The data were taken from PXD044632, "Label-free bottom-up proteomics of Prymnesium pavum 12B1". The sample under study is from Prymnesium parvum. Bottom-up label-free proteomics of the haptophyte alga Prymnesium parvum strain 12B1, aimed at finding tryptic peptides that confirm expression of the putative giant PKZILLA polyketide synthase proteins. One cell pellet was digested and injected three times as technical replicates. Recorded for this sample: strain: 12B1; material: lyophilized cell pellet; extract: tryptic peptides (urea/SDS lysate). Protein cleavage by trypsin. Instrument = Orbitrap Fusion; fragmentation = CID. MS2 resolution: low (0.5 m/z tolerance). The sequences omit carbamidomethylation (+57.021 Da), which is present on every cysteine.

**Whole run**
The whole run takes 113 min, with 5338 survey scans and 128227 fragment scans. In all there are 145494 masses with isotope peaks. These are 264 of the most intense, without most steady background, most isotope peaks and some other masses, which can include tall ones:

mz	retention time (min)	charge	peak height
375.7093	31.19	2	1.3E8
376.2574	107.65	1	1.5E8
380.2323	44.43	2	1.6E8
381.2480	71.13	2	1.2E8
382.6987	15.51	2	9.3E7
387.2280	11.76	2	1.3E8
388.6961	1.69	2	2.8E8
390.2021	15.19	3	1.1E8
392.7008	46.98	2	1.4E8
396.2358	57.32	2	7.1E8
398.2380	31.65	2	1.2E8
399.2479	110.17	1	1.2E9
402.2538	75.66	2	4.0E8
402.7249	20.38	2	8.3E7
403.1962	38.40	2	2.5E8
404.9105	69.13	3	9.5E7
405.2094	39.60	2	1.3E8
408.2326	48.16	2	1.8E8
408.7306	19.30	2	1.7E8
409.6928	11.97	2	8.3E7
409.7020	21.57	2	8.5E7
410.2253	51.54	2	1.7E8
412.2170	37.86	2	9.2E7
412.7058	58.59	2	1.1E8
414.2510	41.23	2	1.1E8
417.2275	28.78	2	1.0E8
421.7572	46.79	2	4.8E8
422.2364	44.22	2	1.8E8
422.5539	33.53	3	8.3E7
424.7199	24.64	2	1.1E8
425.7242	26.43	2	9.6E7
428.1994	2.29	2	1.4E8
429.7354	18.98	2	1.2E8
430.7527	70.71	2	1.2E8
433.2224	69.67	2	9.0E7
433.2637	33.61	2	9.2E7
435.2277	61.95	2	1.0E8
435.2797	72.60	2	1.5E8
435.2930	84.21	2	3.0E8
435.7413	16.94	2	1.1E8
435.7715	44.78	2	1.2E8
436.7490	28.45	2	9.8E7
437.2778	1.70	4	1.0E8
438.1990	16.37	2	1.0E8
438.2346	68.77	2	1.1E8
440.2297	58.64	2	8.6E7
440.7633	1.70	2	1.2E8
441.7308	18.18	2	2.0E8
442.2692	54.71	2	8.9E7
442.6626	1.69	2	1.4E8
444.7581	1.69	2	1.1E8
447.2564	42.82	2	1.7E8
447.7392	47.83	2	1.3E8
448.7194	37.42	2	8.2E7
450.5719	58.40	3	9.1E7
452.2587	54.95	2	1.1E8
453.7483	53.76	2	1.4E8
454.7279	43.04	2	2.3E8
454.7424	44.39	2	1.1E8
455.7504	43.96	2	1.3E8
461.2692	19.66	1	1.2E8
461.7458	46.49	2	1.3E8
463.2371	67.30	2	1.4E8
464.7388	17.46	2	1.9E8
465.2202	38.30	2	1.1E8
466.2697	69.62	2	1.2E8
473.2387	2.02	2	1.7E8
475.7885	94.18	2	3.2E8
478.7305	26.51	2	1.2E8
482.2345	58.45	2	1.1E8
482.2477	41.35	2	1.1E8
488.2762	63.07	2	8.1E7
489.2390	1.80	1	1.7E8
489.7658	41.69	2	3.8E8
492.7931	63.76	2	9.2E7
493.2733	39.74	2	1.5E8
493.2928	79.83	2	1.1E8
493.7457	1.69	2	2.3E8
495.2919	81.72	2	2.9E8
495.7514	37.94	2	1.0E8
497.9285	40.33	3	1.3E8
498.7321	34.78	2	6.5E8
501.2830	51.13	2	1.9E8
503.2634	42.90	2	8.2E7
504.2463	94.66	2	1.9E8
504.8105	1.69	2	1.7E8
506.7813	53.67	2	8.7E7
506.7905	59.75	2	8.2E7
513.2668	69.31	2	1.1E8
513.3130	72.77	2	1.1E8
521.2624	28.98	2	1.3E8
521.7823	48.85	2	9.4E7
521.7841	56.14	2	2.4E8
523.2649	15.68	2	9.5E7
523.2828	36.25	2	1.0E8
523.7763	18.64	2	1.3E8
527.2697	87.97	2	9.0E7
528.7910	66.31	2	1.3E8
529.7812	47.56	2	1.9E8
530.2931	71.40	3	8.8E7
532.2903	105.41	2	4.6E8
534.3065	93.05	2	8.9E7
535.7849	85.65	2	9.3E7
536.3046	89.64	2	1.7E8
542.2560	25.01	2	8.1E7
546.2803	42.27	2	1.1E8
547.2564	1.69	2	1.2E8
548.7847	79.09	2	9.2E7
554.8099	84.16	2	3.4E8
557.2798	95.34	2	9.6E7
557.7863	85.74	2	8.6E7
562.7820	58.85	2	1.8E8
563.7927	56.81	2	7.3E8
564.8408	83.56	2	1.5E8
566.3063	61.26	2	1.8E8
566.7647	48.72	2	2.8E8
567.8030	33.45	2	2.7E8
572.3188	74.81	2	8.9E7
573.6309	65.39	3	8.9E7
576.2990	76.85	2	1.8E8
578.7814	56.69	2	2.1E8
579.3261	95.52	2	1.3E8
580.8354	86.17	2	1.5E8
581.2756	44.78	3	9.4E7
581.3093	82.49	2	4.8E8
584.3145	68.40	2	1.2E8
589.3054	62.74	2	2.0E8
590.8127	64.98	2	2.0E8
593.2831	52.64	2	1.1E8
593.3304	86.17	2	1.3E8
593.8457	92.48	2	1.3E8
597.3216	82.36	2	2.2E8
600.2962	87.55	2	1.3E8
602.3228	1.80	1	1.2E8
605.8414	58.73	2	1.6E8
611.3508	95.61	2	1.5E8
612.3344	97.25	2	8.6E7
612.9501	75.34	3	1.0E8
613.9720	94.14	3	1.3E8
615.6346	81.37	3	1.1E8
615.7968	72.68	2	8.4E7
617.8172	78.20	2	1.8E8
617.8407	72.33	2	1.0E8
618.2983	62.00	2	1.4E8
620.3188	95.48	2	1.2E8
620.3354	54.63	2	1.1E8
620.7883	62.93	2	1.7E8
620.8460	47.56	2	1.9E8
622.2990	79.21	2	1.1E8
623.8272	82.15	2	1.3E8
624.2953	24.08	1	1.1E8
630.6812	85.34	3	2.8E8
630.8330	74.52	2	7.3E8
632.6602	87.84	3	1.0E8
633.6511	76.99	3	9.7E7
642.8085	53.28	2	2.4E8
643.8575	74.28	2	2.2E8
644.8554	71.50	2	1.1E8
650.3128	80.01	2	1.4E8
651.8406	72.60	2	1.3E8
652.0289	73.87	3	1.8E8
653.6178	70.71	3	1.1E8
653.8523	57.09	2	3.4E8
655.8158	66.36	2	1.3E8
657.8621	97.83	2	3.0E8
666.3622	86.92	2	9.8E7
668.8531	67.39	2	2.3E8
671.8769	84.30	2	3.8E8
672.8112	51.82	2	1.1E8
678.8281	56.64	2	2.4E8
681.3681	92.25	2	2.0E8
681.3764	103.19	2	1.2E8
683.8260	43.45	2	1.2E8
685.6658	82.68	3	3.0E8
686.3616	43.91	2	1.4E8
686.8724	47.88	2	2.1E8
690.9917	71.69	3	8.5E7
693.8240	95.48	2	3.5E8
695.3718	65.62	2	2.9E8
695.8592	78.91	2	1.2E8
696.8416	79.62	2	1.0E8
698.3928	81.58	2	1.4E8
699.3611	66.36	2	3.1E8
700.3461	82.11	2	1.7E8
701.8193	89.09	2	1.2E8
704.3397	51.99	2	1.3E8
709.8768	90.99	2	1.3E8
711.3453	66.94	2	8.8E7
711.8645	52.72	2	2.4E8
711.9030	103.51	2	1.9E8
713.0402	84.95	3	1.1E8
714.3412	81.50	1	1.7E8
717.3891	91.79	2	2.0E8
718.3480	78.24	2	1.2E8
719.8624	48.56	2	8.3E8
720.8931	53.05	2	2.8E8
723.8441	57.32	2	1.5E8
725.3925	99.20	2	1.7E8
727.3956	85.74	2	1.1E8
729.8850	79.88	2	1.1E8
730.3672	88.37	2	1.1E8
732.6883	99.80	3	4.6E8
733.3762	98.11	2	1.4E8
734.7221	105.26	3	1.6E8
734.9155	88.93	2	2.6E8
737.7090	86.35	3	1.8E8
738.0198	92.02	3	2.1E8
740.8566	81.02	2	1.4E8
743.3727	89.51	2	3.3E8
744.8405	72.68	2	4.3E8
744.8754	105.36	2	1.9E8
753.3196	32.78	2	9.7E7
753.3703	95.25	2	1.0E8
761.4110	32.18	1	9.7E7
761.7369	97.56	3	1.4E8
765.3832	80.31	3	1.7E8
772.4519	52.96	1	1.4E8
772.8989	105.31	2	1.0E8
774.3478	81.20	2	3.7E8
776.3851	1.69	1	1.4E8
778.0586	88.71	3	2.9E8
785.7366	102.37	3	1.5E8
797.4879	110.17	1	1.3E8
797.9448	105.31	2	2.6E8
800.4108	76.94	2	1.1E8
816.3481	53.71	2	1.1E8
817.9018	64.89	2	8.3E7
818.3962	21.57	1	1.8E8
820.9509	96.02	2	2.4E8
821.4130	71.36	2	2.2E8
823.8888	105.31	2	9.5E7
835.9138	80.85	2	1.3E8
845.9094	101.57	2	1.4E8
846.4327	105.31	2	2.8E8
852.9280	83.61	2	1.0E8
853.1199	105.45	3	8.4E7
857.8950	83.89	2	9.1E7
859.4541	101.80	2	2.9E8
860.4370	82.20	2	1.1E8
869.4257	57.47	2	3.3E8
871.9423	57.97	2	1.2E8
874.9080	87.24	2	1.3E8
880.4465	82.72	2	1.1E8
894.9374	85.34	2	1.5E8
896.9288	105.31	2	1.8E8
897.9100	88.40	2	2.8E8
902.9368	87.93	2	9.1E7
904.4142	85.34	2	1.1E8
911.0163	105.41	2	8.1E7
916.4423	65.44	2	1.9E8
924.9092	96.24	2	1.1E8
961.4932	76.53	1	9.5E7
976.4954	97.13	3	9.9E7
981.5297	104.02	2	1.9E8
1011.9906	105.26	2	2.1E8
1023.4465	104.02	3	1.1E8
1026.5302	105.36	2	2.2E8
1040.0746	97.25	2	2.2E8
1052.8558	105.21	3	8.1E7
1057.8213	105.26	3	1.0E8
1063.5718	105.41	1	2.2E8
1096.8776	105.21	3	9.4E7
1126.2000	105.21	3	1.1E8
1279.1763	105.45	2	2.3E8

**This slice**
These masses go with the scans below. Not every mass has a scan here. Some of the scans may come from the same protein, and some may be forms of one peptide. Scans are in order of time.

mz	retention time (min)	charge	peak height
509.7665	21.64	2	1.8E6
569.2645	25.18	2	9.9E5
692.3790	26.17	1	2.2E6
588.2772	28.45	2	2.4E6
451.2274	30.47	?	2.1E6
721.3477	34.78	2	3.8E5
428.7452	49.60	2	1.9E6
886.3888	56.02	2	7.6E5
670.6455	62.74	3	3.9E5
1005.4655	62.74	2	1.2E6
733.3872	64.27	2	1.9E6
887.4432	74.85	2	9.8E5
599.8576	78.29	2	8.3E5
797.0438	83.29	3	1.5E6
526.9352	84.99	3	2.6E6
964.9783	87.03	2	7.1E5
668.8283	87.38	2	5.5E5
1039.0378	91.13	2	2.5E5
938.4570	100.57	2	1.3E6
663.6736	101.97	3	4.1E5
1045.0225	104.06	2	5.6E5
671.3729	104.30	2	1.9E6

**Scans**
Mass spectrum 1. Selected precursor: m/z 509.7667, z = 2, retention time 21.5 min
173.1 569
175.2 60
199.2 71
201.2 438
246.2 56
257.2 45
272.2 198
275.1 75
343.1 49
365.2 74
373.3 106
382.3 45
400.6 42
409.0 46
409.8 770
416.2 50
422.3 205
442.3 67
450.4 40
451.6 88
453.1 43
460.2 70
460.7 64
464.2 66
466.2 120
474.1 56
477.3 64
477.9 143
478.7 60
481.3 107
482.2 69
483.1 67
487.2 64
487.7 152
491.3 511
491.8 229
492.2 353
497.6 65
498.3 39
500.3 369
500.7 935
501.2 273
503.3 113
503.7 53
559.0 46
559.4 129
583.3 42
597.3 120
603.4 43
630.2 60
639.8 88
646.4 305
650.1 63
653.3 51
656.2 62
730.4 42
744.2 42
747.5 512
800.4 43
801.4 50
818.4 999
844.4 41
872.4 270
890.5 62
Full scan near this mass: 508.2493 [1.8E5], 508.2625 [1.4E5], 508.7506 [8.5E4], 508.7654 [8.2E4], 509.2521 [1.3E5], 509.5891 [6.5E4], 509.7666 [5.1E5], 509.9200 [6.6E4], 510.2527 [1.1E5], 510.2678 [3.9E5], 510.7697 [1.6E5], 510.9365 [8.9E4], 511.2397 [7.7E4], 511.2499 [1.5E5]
Match: SLATSHFQK, firm, 99%
From: Myosin motor domain-containing protein (AB1Y20_003399, A0AB34JD81)
Identified fragments: 173.1 [a2], 201.2 [b2], 257.2 [y2-H2O], 272.2 [b3], 275.1 [y2], 373.3 [b4], 409.8 [y7 2+], 422.3 [y3], 442.3 [b5-H2O], 460.2 [b5], 466.2 [y8 2+], 500.7 [precursor-H2O 2+], 559.4 [y4], 597.3 [b6], 646.4 [y5], 730.4 [y6-NH3], 747.5 [y6], 800.4 [y7-H2O], 801.4 [y7-NH3], 818.4 [y7], 872.4 [b8]

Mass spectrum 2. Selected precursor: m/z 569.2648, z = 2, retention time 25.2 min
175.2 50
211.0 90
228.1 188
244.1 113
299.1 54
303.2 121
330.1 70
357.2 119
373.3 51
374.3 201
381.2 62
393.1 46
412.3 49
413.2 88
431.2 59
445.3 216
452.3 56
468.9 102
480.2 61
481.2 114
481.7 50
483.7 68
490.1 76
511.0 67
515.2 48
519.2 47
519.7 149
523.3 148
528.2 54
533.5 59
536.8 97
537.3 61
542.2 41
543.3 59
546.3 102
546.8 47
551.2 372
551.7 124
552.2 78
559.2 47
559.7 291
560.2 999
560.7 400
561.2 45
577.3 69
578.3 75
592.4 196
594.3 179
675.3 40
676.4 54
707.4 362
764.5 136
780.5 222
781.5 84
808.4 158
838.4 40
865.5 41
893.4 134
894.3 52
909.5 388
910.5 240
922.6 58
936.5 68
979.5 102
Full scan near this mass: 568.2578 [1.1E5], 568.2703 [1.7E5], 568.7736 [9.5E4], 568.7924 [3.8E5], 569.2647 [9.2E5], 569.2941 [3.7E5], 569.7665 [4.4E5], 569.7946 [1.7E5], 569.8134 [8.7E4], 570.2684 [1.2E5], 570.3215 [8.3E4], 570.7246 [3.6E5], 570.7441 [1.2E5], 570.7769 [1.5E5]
Match: ASGNTDFAAQR, firm, 99%
From: Uncharacterized protein (AB1Y20_009216, A0AB34K4C1)
Identified fragments: 175.2 [y1], 303.2 [y2], 330.1 [b4], 357.2 [y3-NH3], 374.3 [y3], 413.2 [b5-H2O], 431.2 [b5], 445.3 [y4], 528.2 [b6-H2O], 546.3 [b6], 560.2 [precursor-H2O 2+], 592.4 [y5], 675.3 [b7-H2O], 707.4 [y6], 764.5 [b8], 808.4 [y7], 922.6 [y8], 979.5 [y9]

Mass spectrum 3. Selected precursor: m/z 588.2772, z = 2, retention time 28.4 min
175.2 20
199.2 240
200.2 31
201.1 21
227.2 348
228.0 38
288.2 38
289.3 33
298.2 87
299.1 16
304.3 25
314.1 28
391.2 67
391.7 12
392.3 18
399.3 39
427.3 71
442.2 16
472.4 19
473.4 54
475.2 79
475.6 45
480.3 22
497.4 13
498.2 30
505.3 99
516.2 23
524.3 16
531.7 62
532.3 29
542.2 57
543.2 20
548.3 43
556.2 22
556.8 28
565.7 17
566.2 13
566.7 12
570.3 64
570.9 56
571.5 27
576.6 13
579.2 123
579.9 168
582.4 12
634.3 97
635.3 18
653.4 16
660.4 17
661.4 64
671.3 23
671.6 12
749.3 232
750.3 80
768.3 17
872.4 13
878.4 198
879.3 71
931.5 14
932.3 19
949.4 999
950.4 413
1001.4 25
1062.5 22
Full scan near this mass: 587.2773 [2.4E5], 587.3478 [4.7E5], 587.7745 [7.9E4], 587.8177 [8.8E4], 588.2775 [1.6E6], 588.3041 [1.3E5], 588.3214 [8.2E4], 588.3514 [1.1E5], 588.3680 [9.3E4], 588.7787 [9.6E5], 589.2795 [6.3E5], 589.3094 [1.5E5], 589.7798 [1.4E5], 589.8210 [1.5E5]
Match: LLAEDENSER, firm, 99%
From: Uncharacterized protein (AB1Y20_002556, A0AB34JC54)
Identified fragments: 199.2 [a2], 227.2 [b2], 298.2 [b3], 391.2 [y3], 399.3 [a4], 427.3 [b4], 475.2 [y8 2+], 505.3 [y4], 531.7 [y9 2+], 542.2 [b5], 543.2 [b5 iso1], 579.2 [precursor-H2O 2+], 634.3 [y5], 635.3 [y5 iso1], 653.4 [b6-H2O], 671.3 [b6], 749.3 [y6], 750.3 [y6 iso1], 872.4 [b8], 878.4 [y7], 879.3 [y7 iso1], 949.4 [y8], 950.4 [y8 iso1], 1001.4 [b9], 1062.5 [y9]

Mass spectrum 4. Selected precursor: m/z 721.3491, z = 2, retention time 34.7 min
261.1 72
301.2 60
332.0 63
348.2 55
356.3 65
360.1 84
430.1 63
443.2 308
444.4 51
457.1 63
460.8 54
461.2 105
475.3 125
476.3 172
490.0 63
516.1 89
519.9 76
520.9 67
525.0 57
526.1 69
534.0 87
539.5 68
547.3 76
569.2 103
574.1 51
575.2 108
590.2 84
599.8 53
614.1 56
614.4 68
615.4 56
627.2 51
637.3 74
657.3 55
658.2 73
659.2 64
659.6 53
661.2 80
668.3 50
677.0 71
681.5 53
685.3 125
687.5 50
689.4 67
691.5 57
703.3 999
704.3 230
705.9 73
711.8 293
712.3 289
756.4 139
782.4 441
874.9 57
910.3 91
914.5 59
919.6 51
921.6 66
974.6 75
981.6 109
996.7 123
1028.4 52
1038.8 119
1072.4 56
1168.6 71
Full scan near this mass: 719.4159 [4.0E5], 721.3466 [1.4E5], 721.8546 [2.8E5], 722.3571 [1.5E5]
Match: [Acetyl]-METGAKPAPSPGEK, firm, 99%
From: Menorin-like domain-containing protein (AB1Y20_020562, A0AB34JXJ7)
Identified fragments: 430.1 [y4], 443.2 [b4-H2O], 461.2 [b4], 519.9 [y11 2+], 614.4 [y6], 668.3 [y7-NH3], 685.3 [y7], 712.3 [precursor-H2O 2+], 782.4 [y8], 910.3 [y9], 981.6 [y10], 1038.8 [y11]

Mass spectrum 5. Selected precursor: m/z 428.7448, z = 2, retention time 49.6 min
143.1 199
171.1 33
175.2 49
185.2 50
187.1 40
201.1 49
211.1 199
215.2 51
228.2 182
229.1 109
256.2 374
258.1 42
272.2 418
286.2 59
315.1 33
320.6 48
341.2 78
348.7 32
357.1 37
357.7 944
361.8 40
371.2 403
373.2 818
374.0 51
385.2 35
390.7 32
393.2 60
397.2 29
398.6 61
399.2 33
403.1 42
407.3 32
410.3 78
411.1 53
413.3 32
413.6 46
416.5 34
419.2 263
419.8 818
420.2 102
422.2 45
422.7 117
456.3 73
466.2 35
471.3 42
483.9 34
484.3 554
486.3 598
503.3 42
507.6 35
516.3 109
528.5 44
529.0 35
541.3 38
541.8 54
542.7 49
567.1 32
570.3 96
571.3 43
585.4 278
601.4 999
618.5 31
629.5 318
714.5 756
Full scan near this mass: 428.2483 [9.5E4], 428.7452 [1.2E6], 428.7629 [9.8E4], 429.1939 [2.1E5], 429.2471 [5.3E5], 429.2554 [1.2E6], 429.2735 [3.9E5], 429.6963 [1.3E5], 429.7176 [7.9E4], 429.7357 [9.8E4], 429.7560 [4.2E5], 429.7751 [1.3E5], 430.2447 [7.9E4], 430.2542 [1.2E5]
Match: AALDLTPR, firm, 99%
From: Myosin motor domain-containing protein (AB1Y20_003399, A0AB34JD81)
Identified fragments: 143.1 [b2], 175.2 [y1], 228.2 [a3], 256.2 [b3], 272.2 [y2], 357.7 [y6 2+], 371.2 [b4], 373.2 [y3], 374.0 [y3 iso1], 419.8 [precursor-H2O 2+], 456.3 [a5], 466.2 [b5-H2O], 484.3 [b5], 486.3 [y4], 585.4 [b6], 601.4 [y5], 714.5 [y6]

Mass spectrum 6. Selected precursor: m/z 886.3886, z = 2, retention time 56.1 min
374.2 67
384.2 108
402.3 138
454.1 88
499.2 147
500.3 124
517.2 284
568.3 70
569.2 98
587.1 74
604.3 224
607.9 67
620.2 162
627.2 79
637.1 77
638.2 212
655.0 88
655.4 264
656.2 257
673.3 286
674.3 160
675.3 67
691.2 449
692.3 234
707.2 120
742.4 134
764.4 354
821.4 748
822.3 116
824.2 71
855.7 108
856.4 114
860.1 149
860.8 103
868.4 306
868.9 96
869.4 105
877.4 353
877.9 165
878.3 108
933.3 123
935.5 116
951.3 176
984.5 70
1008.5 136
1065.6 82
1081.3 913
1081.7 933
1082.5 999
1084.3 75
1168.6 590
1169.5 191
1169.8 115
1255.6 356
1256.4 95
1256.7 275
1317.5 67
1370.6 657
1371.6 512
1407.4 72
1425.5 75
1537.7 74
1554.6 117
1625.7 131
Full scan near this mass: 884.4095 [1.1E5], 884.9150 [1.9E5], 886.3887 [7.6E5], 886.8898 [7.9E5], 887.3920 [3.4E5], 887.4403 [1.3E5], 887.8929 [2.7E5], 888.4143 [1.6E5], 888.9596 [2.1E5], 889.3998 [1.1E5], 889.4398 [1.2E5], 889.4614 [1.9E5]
Match: SSNIDSSPYGGSCLEAK, firm, 99%
From: Polycystin cation channel PKD1/PKD2 domain-containing protein (AB1Y20_014148, A0AB34IFE0)
Identified fragments: 374.2 [a4], 384.2 [b4-H2O], 402.3 [b4], 499.2 [b5-H2O], 517.2 [b5], 587.1 [b6-NH3], 604.3 [b6], 620.2 [y5], 673.3 [b7-H2O], 691.2 [b7], 692.3 [b7 iso1], 707.2 [y6], 742.4 [y14 2+], 764.4 [y7], 821.4 [y8], 822.3 [y8 iso1], 877.4 [precursor-H2O 2+], 933.3 [b9-H2O], 951.3 [b9], 984.5 [y9], 1008.5 [b10], 1065.6 [b11], 1081.7 [y10], 1168.6 [y11], 1169.5 [y11 iso1], 1255.6 [y12], 1370.6 [y13], 1371.6 [y13 iso1], 1407.4 [b14-H2O], 1425.5 [b14], 1537.7 [b15-NH3], 1554.6 [b15], 1625.7 [b16]

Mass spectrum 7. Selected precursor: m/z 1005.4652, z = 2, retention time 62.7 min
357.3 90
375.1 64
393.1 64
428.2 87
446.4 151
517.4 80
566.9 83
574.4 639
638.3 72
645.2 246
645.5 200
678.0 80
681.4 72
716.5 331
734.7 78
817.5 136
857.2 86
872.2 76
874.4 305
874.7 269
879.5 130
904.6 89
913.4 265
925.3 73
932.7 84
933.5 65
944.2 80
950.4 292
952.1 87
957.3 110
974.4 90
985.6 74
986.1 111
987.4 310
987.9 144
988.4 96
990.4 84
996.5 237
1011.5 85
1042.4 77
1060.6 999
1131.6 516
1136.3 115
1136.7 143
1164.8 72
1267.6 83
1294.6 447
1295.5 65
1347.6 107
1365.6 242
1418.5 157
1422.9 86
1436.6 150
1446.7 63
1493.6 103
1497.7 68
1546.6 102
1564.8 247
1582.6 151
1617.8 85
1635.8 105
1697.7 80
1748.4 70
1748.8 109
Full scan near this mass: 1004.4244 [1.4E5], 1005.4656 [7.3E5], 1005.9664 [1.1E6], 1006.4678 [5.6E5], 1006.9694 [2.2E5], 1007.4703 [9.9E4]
Match: IAQDCQYAGEGTAAGAALSR, firm, 99%
From: Myosin motor domain-containing protein (AB1Y20_003399, A0AB34JD81)
Identified fragments: 357.3 [y3-H2O], 375.1 [y3], 428.2 [b4], 446.4 [y4], 517.4 [y5], 574.4 [y6], 645.2 [y7], 716.5 [y8], 817.5 [y9], 874.4 [y10], 879.5 [b7], 904.6 [y18-H2O 2+], 913.4 [y18 2+], 950.4 [b8], 985.6 [y11-H2O], 990.4 [b9-NH3], 996.5 [precursor-H2O 2+], 1042.4 [y12-H2O], 1060.6 [y12], 1131.6 [y13], 1136.7 [b10], 1294.6 [y14 or b12], 1347.6 [b13-H2O], 1365.6 [b13], 1418.5 [b14-H2O], 1422.9 [y15], 1436.6 [b14], 1493.6 [b15], 1546.6 [b16-H2O], 1564.8 [b16], 1582.6 [y16], 1617.8 [b17-H2O], 1635.8 [b17], 1697.7 [y17], 1748.8 [b18]

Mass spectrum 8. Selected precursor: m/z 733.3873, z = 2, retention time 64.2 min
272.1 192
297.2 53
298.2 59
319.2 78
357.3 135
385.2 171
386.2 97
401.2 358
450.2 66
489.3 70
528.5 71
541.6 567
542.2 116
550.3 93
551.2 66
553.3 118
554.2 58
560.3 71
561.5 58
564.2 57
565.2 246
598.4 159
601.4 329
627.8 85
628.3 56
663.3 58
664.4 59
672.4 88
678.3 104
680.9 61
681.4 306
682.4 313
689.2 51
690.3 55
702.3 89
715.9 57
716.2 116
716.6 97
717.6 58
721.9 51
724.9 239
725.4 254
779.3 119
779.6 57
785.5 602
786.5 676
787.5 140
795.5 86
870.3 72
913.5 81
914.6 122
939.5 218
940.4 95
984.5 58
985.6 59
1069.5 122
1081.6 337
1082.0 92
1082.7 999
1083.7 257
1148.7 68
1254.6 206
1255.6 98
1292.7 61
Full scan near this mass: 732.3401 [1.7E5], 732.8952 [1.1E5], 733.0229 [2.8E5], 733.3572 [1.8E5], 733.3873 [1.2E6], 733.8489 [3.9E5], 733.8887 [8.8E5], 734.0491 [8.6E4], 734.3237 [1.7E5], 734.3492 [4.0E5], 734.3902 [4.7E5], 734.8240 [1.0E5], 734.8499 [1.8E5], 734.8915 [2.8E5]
Match: GVDLPAQPQAGLGSR, firm, 99%
From: Myosin motor domain-containing protein (AB1Y20_003399, A0AB34JD81)
Identified fragments: 272.1 [b3], 319.2 [y3], 357.3 [a4], 385.2 [b4], 489.3 [y5], 541.6 [y11 2+], 553.3 [b6], 554.2 [b6 iso1], 560.3 [y6], 663.3 [b7-H2O], 664.4 [b7-NH3], 681.4 [b7], 725.4 [precursor-NH3 2+], 785.5 [y8], 913.5 [y9], 984.5 [y10], 1081.6 [y11], 1292.7 [y13-NH3]

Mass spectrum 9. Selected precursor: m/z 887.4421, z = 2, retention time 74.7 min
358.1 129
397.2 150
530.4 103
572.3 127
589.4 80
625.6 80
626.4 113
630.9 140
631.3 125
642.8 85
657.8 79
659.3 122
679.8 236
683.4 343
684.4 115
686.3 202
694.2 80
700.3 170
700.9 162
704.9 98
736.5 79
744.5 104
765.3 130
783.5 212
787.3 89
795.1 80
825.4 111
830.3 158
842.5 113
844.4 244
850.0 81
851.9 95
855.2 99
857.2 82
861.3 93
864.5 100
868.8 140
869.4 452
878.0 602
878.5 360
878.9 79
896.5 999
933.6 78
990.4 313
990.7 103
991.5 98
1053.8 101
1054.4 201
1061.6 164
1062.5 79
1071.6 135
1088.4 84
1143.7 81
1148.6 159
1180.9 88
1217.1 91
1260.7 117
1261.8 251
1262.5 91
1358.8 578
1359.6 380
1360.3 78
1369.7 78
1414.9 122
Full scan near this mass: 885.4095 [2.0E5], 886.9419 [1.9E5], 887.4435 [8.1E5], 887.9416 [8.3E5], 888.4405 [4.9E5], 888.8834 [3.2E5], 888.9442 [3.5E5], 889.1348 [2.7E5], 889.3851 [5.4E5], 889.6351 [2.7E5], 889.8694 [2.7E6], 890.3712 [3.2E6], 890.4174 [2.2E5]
Match: ALTEPLSAGDEATDAAIK selected as M+1, fair, 80%
From: Uncharacterized protein (AB1Y20_017229, A0AB34I8D4), if the peptide is right
Identified fragments: 397.2 [b4-H2O], 631.3 [y13 2+], 744.5 [y15 2+], 783.5 [b8], 795.1 [y16 2+], 878.0 [precursor-H2O 2+], 933.6 [y9], 990.4 [y10], 1061.6 [y11], 1062.5 [y11 iso1], 1148.6 [y12], 1261.8 [y13], 1358.8 [y14], 1359.6 [y14 iso1]

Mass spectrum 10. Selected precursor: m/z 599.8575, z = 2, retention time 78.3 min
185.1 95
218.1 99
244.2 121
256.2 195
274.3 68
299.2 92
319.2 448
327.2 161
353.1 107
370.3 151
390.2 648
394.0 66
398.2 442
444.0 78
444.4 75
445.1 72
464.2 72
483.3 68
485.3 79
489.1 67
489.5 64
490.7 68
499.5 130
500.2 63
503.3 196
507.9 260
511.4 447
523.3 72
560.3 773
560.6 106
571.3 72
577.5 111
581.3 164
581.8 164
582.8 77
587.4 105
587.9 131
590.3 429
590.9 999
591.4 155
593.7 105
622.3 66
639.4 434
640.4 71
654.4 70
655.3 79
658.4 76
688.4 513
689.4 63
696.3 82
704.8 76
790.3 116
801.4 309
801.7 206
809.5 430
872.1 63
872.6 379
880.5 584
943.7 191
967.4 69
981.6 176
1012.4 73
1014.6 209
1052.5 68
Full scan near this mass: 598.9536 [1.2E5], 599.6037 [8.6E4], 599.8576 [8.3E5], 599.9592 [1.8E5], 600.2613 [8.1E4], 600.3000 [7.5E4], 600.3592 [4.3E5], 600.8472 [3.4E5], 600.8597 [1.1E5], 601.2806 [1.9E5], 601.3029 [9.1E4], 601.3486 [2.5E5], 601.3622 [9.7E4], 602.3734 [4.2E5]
Match: ALAAALQGIATAK, firm, 99%
From: Polycystin cation channel PKD1/PKD2 domain-containing protein (AB1Y20_014148, A0AB34IFE0)
Identified fragments: 185.1 [b2], 218.1 [y2], 256.2 [b3], 299.2 [a4], 319.2 [y3], 327.2 [b4], 370.3 [a5], 390.2 [y4], 398.2 [b5], 483.3 [a6], 485.3 [y5-H2O], 503.3 [y5], 507.9 [y11 2+], 511.4 [b6], 560.3 [y6], 590.9 [precursor-H2O 2+], 622.3 [b7-NH3], 639.4 [b7], 640.4 [b7 iso1], 688.4 [y7], 689.4 [y7 iso1], 696.3 [b8], 801.4 [y8], 809.5 [b9], 872.6 [y9], 880.5 [b10], 943.7 [y10], 981.6 [b11], 1014.6 [y11], 1052.5 [b12]

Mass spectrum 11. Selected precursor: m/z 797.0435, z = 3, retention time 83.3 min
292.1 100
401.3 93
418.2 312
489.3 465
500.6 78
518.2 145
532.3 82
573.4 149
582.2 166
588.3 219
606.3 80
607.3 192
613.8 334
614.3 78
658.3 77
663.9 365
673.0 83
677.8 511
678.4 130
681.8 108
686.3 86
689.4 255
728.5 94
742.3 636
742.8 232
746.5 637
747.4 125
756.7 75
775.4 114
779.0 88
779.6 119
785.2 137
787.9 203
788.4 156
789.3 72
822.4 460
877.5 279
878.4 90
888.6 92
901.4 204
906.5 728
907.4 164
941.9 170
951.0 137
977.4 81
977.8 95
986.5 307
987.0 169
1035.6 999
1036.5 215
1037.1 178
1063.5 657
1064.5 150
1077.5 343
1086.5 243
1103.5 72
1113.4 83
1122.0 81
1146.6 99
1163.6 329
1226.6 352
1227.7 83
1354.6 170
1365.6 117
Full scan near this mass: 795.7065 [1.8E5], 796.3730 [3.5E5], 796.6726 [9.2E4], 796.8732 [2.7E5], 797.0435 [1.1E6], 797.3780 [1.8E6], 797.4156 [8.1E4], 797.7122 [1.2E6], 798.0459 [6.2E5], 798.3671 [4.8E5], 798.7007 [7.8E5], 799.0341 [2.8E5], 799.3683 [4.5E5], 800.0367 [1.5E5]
Match: IMRPESYWYQECGTVATVAK, firm, 99%
From: Photosystem I reaction center subunit IV (AB1Y20_011473, A0AB34IG27)
Identified fragments: 401.3 [b3], 418.2 [y4], 489.3 [y5], 518.2 [y10 2+], 532.3 [b8 2+], 573.4 [y11-H2O 2+], 582.2 [y11 2+], 588.3 [y6], 613.8 [b9 2+], 663.9 [y12 2+], 677.8 [b10 2+], 689.4 [y7], 728.5 [y8-H2O], 742.3 [b11 2+], 746.5 [y8], 747.4 [y8 iso1], 756.7 [y13 2+], 822.4 [b12 2+], 877.5 [b7], 878.4 [b7 iso1], 901.4 [b14 2+], 906.5 [y9], 907.4 [y9 iso1], 951.0 [b15 2+], 977.4 [b16-H2O 2+], 986.5 [b16 2+], 1035.6 [y10], 1036.5 [y10 iso1], 1037.1 [b17 2+], 1063.5 [b8], 1064.5 [b8 iso1], 1077.5 [b18-H2O 2+], 1086.5 [b18 2+], 1122.0 [b19 2+], 1163.6 [y11], 1226.6 [b9], 1227.7 [b9 iso1], 1354.6 [b10]

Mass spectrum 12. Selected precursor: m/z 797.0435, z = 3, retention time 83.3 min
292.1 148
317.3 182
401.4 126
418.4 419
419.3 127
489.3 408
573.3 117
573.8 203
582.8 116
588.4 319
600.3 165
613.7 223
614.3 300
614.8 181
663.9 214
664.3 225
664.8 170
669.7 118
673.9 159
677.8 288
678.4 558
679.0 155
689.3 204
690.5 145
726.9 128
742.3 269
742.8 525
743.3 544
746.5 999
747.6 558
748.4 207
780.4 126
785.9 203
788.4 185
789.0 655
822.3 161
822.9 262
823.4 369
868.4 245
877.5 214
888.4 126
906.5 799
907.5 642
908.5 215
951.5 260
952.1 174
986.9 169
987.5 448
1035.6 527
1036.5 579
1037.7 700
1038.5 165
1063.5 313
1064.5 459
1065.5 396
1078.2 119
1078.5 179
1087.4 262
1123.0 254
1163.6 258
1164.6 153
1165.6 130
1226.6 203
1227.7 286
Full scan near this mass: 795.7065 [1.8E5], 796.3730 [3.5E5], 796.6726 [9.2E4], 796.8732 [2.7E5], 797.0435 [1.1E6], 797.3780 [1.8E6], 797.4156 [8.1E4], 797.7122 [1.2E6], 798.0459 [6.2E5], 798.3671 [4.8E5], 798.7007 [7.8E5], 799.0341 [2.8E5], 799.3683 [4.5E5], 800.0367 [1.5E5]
The same precursor as scan 11 and at about the same time. Recurring here: scan 11's y5, y6, y7, y8, y9, y10, y11 and y12 2+.
Match: IMRPESYWYQECGTVATVAK, firm, 99%
From: Photosystem I reaction center subunit IV (AB1Y20_011473, A0AB34IG27)
Identified fragments: 317.3 [y3], 418.4 [y4], 419.3 [y4 iso1], 489.3 [y5], 588.4 [y6], 613.7 [b9 2+], 664.3 [y12 2+], 677.8 [b10 2+], 689.3 [y7], 742.8 [b11 2+], 746.5 [y8], 747.6 [y8 iso1], 822.3 [b12 2+], 877.5 [b7], 888.4 [y9-H2O], 906.5 [y9], 1035.6 [y10], 1063.5 [b8], 1163.6 [y11], 1164.6 [y11 iso1], 1226.6 [b9]

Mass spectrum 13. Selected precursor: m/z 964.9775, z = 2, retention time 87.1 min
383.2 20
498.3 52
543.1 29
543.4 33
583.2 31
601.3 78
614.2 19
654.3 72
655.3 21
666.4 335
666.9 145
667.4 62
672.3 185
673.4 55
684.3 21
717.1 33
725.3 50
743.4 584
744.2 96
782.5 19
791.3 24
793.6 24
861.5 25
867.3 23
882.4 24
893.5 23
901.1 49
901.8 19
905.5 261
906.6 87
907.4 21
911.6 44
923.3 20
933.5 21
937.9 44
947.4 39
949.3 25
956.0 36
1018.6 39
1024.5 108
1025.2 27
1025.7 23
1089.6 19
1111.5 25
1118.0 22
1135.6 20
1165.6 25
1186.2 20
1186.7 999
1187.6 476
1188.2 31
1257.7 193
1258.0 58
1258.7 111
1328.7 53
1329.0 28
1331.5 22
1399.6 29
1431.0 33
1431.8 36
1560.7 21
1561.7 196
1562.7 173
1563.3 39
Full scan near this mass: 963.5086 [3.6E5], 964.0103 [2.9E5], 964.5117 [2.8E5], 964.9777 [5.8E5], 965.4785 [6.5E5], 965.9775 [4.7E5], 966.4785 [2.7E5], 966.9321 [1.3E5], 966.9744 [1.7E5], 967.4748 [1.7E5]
Match: EAEEAAAAPALPAQDFSLK, good, 90%
From: NECAP PHear domain-containing protein (AB1Y20_006299, A0AB34J2C0)
Identified fragments: 583.2 [b6-H2O], 601.3 [b6], 654.3 [b7-H2O], 672.3 [b7], 673.4 [b7 iso1], 743.4 [b8], 744.2 [b8 iso1], 893.5 [b10-H2O], 905.5 [y8], 906.6 [y8 iso1], 911.6 [b10], 1018.6 [y9], 1024.5 [b11], 1089.6 [y10], 1186.7 [y11], 1187.6 [y11 iso1], 1257.7 [y12]

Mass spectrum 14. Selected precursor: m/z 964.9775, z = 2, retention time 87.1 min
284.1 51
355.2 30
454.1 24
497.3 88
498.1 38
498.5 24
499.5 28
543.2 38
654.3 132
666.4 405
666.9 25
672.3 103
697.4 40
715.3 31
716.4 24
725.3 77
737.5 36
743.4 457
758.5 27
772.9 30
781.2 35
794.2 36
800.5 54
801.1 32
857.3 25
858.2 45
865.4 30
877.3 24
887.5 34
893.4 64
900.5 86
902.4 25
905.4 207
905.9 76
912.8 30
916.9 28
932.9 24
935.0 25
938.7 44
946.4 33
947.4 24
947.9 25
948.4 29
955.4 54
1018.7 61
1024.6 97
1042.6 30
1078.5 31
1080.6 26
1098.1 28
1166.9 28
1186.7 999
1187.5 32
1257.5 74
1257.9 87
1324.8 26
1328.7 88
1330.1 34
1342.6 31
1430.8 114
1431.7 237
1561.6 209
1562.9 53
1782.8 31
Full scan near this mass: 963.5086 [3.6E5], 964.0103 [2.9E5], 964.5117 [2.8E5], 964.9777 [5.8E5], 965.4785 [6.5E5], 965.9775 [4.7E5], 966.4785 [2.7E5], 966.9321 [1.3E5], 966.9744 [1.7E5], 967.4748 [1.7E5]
Same precursor as scan 13 and at about the same time. Recurring here: that scan's b7, b8, b11, y8, y9, y11 and y12.
Match: EAEEAAAAPALPAQDFSLK, firm, 99%
From: NECAP PHear domain-containing protein (AB1Y20_006299, A0AB34J2C0)
Identified fragments: 654.3 [b7-H2O], 672.3 [b7], 715.3 [a8], 725.3 [b8-H2O], 737.5 [y6], 743.4 [b8], 800.5 [y16 2+], 887.5 [y8-H2O], 893.4 [b10-H2O], 900.5 [y18 2+], 905.4 [y8], 1018.7 [y9], 1024.6 [b11], 1186.7 [y11], 1187.5 [y11 iso1], 1257.9 [y12], 1328.7 [y13]

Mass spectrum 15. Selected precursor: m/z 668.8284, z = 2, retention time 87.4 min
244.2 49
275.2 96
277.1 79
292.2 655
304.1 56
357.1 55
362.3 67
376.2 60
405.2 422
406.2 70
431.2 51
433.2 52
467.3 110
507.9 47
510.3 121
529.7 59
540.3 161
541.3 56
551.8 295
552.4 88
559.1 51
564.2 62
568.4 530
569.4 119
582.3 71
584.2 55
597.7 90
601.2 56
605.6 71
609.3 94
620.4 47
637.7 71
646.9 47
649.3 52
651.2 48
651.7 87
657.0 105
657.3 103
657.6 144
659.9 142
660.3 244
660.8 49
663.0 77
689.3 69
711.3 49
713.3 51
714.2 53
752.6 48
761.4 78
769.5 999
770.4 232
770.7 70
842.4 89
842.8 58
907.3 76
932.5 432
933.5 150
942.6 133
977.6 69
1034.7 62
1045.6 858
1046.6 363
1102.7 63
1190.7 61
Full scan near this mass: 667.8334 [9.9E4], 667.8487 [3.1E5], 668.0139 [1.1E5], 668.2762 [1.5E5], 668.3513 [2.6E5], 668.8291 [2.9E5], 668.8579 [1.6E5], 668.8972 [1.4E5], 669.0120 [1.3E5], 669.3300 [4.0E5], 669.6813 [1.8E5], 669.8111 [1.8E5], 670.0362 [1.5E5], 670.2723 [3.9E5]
Match: YQLYPFYNTK, firm, 99%
From: Uncharacterized protein (AB1Y20_002556, A0AB34JC54)
Identified fragments: 275.2 [b2-NH3], 292.2 [b2], 362.3 [y3], 405.2 [b3], 406.2 [b3 iso1], 540.3 [a4], 568.4 [b4], 569.4 [b4 iso1], 659.9 [precursor-H2O 2+], 769.5 [y6], 770.4 [y6 iso1], 932.5 [y7], 933.5 [y7 iso1], 1045.6 [y8], 1046.6 [y8 iso1], 1190.7 [b9]

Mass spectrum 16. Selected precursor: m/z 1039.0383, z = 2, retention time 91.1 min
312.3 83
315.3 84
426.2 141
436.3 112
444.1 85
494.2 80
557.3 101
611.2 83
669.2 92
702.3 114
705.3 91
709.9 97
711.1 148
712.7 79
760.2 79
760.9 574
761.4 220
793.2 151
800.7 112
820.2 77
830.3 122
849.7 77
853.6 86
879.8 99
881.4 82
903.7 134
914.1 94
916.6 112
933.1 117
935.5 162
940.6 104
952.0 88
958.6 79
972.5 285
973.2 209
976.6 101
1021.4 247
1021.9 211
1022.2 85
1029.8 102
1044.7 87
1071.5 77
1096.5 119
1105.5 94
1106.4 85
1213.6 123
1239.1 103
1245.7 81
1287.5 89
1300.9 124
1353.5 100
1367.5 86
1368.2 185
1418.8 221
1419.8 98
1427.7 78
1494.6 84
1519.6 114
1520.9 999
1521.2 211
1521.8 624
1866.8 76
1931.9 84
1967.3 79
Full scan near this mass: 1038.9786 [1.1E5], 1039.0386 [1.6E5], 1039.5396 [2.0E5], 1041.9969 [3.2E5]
Match: EAQDLPPLAVAGPLSPSSAEK, good, 90%
From: Polycystin cation channel PKD1/PKD2 domain-containing protein (AB1Y20_014148, A0AB34IFE0)
Identified fragments: 312.3 [b3-NH3], 426.2 [b4-H2O], 444.1 [b4], 557.3 [b5], 705.3 [y7], 712.7 [y15 2+], 760.9 [y16 2+], 935.5 [b9], 972.5 [y10], 1105.5 [b11], 1213.6 [y13], 1520.9 [y16]

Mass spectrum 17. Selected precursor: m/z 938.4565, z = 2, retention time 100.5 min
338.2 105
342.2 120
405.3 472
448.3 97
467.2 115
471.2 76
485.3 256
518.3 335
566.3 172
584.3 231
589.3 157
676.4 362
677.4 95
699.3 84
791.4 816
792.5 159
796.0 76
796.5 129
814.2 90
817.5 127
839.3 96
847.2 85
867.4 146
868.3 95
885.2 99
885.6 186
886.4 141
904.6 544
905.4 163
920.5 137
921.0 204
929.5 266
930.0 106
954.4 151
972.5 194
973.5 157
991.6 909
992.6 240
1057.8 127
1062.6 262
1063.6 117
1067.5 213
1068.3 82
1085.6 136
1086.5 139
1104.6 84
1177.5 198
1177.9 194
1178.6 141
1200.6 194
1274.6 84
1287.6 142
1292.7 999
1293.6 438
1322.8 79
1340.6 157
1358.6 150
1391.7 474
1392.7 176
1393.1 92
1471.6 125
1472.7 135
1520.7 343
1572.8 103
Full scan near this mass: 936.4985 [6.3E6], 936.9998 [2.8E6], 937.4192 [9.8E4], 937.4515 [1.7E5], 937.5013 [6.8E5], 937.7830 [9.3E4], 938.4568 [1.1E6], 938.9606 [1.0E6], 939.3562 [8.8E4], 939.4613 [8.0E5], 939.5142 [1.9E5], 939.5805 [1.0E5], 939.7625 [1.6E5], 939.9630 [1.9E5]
Match: ELLEVDDASLDSALTER, firm, 99%
From: Myosin motor domain-containing protein (AB1Y20_003399, A0AB34JD81)
Identified fragments: 338.2 [b3-H2O], 405.3 [y3], 467.2 [b4-H2O], 485.3 [b4], 518.3 [y4], 566.3 [b5-H2O], 584.3 [b5], 589.3 [y5], 676.4 [y6], 677.4 [y6 iso1], 699.3 [b6], 791.4 [y7], 792.5 [y7 iso1], 796.5 [b7-H2O], 817.5 [y15 2+], 867.4 [b8-H2O], 868.3 [b8-H2O iso1], 904.6 [y8], 905.4 [y8 iso1], 929.5 [precursor-H2O 2+], 954.4 [b9-H2O], 972.5 [b9], 991.6 [y9], 992.6 [y9 iso1], 1062.6 [y10], 1063.6 [y10 iso1], 1067.5 [b10-H2O], 1068.3 [b10-H2O iso1], 1085.6 [b10], 1200.6 [b11], 1274.6 [y12-H2O], 1287.6 [b12], 1292.7 [y12], 1293.6 [y12 iso1], 1340.6 [b13-H2O], 1358.6 [b13], 1391.7 [y13], 1392.7 [y13 iso1], 1520.7 [y14], 1572.8 [b15]

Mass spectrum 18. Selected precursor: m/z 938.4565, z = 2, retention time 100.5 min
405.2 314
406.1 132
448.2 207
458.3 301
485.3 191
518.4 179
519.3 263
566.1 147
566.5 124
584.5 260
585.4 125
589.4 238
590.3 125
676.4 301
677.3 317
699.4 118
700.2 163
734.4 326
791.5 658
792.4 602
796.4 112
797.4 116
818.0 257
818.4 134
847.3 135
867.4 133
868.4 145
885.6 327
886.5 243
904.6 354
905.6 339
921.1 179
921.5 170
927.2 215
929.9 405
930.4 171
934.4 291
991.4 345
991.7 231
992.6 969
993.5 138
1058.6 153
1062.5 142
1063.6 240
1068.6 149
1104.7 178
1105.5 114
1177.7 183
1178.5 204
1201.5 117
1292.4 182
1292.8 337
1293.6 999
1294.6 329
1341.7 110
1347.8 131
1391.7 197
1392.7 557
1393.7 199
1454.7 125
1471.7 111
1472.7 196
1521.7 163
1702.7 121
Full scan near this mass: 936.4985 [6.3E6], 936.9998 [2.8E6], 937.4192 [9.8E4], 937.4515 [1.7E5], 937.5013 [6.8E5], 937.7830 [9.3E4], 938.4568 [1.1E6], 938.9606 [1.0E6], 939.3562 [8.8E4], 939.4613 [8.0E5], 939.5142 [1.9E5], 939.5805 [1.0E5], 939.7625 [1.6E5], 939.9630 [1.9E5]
The same precursor as scan 17 and at about the same time. Shared peaks include scan 17's y5, y6, y7, y8, y9, y10, y12 and y13.
Match: ELLEVDDASLDSALTER, firm, 99%
From: Myosin motor domain-containing protein (AB1Y20_003399, A0AB34JD81)
Identified fragments: 405.2 [y3], 485.3 [b4], 518.4 [y4], 566.5 [b5-H2O], 584.5 [b5], 585.4 [b5 iso1], 589.4 [y5], 676.4 [y6], 699.4 [b6], 791.5 [y7], 796.4 [b7-H2O], 867.4 [b8-H2O], 885.6 [b8], 904.6 [y8], 929.9 [precursor-H2O 2+], 991.4 [y9], 1062.5 [y10], 1177.7 [y11], 1292.8 [y12], 1391.7 [y13], 1471.7 [b14]

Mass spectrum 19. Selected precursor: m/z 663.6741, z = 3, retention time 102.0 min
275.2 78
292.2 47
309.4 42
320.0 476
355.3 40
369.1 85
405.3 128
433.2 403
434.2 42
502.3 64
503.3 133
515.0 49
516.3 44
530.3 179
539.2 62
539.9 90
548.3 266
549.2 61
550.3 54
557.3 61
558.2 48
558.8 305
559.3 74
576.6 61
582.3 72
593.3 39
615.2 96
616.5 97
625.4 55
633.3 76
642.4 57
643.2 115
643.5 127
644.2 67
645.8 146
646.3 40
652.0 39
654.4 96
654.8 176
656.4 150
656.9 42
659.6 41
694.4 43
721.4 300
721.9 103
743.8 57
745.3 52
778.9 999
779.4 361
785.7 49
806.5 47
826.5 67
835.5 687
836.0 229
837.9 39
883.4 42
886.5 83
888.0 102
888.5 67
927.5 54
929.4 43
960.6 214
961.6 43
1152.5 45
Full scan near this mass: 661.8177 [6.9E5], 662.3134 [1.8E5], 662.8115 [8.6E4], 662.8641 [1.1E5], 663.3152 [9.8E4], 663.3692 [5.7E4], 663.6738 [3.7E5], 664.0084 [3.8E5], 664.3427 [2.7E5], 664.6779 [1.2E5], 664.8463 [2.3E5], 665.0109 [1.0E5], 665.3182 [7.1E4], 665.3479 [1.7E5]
Match: DGFIDLPDRPGFGVTLNR, firm, 99%
From: Mandelate racemase/muconate lactonizing enzyme C-terminal domain-containing protein (AB1Y20_013985, A0AB34IHY1)
Identified fragments: 292.2 [a3], 320.0 [b3], 405.3 [a4 or y11-H2O 3+], 433.2 [b4], 434.2 [b4 iso1], 503.3 [y4], 530.3 [b5-H2O], 548.3 [b5], 549.2 [b5 iso1], 558.8 [y10 2+], 616.5 [y11 2+], 642.4 [y6-NH3], 694.4 [b13 2+], 721.4 [y13 2+], 743.8 [b14 2+], 778.9 [y14 2+], 806.5 [y7], 835.5 [y15 2+], 960.6 [y9], 961.6 [y9 iso1]

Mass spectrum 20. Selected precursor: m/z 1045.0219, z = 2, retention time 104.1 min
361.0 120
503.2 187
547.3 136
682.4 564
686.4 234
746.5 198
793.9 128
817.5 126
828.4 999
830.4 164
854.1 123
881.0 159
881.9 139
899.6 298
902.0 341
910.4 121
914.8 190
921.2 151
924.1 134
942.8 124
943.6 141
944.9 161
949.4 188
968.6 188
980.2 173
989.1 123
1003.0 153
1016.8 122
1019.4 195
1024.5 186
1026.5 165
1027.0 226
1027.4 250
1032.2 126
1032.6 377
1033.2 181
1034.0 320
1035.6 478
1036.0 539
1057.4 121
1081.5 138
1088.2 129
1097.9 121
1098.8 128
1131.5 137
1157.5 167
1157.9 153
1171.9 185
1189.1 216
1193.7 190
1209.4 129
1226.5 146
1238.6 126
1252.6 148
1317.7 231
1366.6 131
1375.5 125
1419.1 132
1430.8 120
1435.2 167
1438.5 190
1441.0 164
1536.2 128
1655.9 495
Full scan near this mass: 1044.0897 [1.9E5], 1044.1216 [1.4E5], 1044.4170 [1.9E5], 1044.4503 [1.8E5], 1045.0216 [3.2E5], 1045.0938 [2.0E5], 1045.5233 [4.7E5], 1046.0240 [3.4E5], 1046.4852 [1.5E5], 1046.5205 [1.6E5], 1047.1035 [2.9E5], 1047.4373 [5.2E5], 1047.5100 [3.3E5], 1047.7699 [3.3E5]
Match: TNAFPQLCINLANESLQR, good, 90%
From: Myosin motor domain-containing protein (AB1Y20_003399, A0AB34JD81)
Identified fragments: 503.2 [y4 or a5], 746.5 [y6], 817.5 [y7], 828.4 [y14 2+], 902.0 [y15 2+], 1026.5 [y9-H2O], 1036.0 [precursor-H2O 2+], 1157.5 [y10], 1317.7 [y11], 1430.8 [y12], 1655.9 [y14]

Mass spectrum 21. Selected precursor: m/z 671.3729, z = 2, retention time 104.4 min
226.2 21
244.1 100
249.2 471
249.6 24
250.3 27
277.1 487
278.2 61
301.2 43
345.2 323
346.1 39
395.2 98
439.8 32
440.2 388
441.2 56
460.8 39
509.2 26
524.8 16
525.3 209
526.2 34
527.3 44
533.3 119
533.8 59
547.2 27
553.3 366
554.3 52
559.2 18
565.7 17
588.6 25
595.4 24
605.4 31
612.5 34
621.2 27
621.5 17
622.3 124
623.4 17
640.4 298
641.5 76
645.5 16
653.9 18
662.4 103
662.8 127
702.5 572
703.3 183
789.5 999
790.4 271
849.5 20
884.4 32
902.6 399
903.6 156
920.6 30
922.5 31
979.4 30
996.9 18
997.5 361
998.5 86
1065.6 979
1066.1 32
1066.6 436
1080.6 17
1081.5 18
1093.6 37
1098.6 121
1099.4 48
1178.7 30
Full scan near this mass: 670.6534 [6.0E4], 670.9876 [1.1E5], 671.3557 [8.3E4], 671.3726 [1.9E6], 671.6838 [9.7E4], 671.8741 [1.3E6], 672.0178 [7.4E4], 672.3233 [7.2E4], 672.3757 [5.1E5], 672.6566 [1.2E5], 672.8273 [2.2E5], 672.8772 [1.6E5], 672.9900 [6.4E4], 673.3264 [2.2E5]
Match: YLYLSPFITPK, firm, 99%
From: Uncharacterized protein (AB1Y20_001438, A0AB34KBE4)
Identified fragments: 226.2 [y2-H2O], 244.1 [y2], 249.2 [a2], 277.1 [b2], 345.2 [y3], 395.2 [y7 2+], 440.2 [b3], 441.2 [b3 iso1], 525.3 [a4], 533.3 [y9 2+], 553.3 [b4], 554.3 [b4 iso1], 605.4 [y5], 622.3 [b5-H2O], 640.4 [b5], 641.5 [b5 iso1], 662.4 [precursor-H2O 2+], 702.5 [y6], 703.3 [y6 iso1], 789.5 [y7], 790.4 [y7 iso1], 884.4 [b7], 902.6 [y8], 903.6 [y8 iso1], 997.5 [b8], 998.5 [b8 iso1], 1065.6 [y9], 1080.6 [b9-H2O], 1098.6 [b9], 1099.4 [b9 iso1], 1178.7 [y10]

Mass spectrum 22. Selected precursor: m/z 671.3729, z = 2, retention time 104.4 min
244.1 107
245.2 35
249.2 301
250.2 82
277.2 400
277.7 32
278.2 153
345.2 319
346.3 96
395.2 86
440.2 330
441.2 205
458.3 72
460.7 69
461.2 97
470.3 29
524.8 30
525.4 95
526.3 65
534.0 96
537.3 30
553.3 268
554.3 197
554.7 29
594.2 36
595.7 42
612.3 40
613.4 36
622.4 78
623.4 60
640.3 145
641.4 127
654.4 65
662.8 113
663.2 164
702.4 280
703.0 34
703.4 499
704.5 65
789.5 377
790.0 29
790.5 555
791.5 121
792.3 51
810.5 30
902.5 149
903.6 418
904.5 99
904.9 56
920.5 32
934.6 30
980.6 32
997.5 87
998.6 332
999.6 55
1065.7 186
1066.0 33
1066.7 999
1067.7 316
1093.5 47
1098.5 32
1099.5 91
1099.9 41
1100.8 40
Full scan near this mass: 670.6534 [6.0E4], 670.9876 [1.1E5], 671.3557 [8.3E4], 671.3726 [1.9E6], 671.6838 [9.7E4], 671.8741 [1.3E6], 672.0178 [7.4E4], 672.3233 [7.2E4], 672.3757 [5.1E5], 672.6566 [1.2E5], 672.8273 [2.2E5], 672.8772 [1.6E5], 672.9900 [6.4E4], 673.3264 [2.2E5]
Same precursor as scan 21 and at about the same time. Recurring here: that scan's b9, y2, y3, y6, y7, y7 2+, y8 and y9.
Match: YLYLSPFITPK, firm, 99%
From: Uncharacterized protein (AB1Y20_001438, A0AB34KBE4)
Identified fragments: 244.1 [y2], 249.2 [a2], 277.2 [b2], 345.2 [y3], 395.2 [y7 2+], 440.2 [b3], 458.3 [y4], 525.4 [a4], 553.3 [b4], 612.3 [a5], 622.4 [b5-H2O], 640.3 [b5], 702.4 [y6], 789.5 [y7], 902.5 [y8], 997.5 [b8], 1065.7 [y9], 1098.5 [b9]

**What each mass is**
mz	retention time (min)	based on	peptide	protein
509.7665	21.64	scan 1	SLATSHFQK	Myosin motor domain-containing protein (A0AB34JD81)
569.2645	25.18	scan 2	ASGNTDFAAQR	Uncharacterized protein (A0AB34K4C1)
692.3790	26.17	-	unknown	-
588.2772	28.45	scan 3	LLAEDENSER	Uncharacterized protein (A0AB34JC54)
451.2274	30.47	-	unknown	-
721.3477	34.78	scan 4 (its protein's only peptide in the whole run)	[Acetyl]-METGAKPAPSPGEK	Menorin-like domain-containing protein (A0AB34JXJ7) (rests on one peptide)
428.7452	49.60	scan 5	AALDLTPR	Myosin motor domain-containing protein (A0AB34JD81)
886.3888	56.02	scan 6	SSNIDSSPYGGSCLEAK	Polycystin cation channel PKD1/PKD2 domain-containing protein (A0AB34IFE0)
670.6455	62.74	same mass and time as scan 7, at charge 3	IAQDCQYAGEGTAAGAALSR	Myosin motor domain-containing protein (A0AB34JD81)
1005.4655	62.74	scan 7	IAQDCQYAGEGTAAGAALSR	Myosin motor domain-containing protein (A0AB34JD81)
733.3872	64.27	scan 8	GVDLPAQPQAGLGSR	Myosin motor domain-containing protein (A0AB34JD81)
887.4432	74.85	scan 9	ALTEPLSAGDEATDAAIK selected as M+1 (uncertain)	Uncharacterized protein (A0AB34I8D4), if the peptide is right
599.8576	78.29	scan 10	ALAAALQGIATAK	Polycystin cation channel PKD1/PKD2 domain-containing protein (A0AB34IFE0)
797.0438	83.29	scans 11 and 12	IMRPESYWYQECGTVATVAK	Photosystem I reaction center subunit IV (A0AB34IG27)
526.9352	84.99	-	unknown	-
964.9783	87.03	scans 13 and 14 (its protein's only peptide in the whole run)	EAEEAAAAPALPAQDFSLK	NECAP PHear domain-containing protein (A0AB34J2C0) (rests on one peptide)
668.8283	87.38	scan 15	YQLYPFYNTK	Uncharacterized protein (A0AB34JC54)
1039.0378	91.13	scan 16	EAQDLPPLAVAGPLSPSSAEK	Polycystin cation channel PKD1/PKD2 domain-containing protein (A0AB34IFE0)
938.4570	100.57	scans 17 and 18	ELLEVDDASLDSALTER	Myosin motor domain-containing protein (A0AB34JD81)
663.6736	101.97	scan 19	DGFIDLPDRPGFGVTLNR	Mandelate racemase/muconate lactonizing enzyme C-terminal domain-containing protein (A0AB34IHY1)
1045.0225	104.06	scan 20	TNAFPQLCINLANESLQR	Myosin motor domain-containing protein (A0AB34JD81)
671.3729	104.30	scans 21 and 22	YLYLSPFITPK	Uncharacterized protein (A0AB34KBE4)

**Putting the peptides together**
- Scans 1, 5, 7, 8, 17, 18 and 20: 6 peptides of Myosin motor domain-containing protein (AB1Y20_003399, A0AB34JD81). These scans cover residues 90-97, 159-178, 527-543, 613-630, 758-766 and 977-991 of its 1236 residues.
- Scans 3 and 15: 2 peptides of Uncharacterized protein (AB1Y20_002556, A0AB34JC54). These scans cover residues 149-158 and 297-306 of its 346 residues.
- Scans 6, 10 and 16: 3 peptides of Polycystin cation channel PKD1/PKD2 domain-containing protein (AB1Y20_014148, A0AB34IFE0). These scans cover residues 146-162, 544-564 and 776-788 of its 799 residues.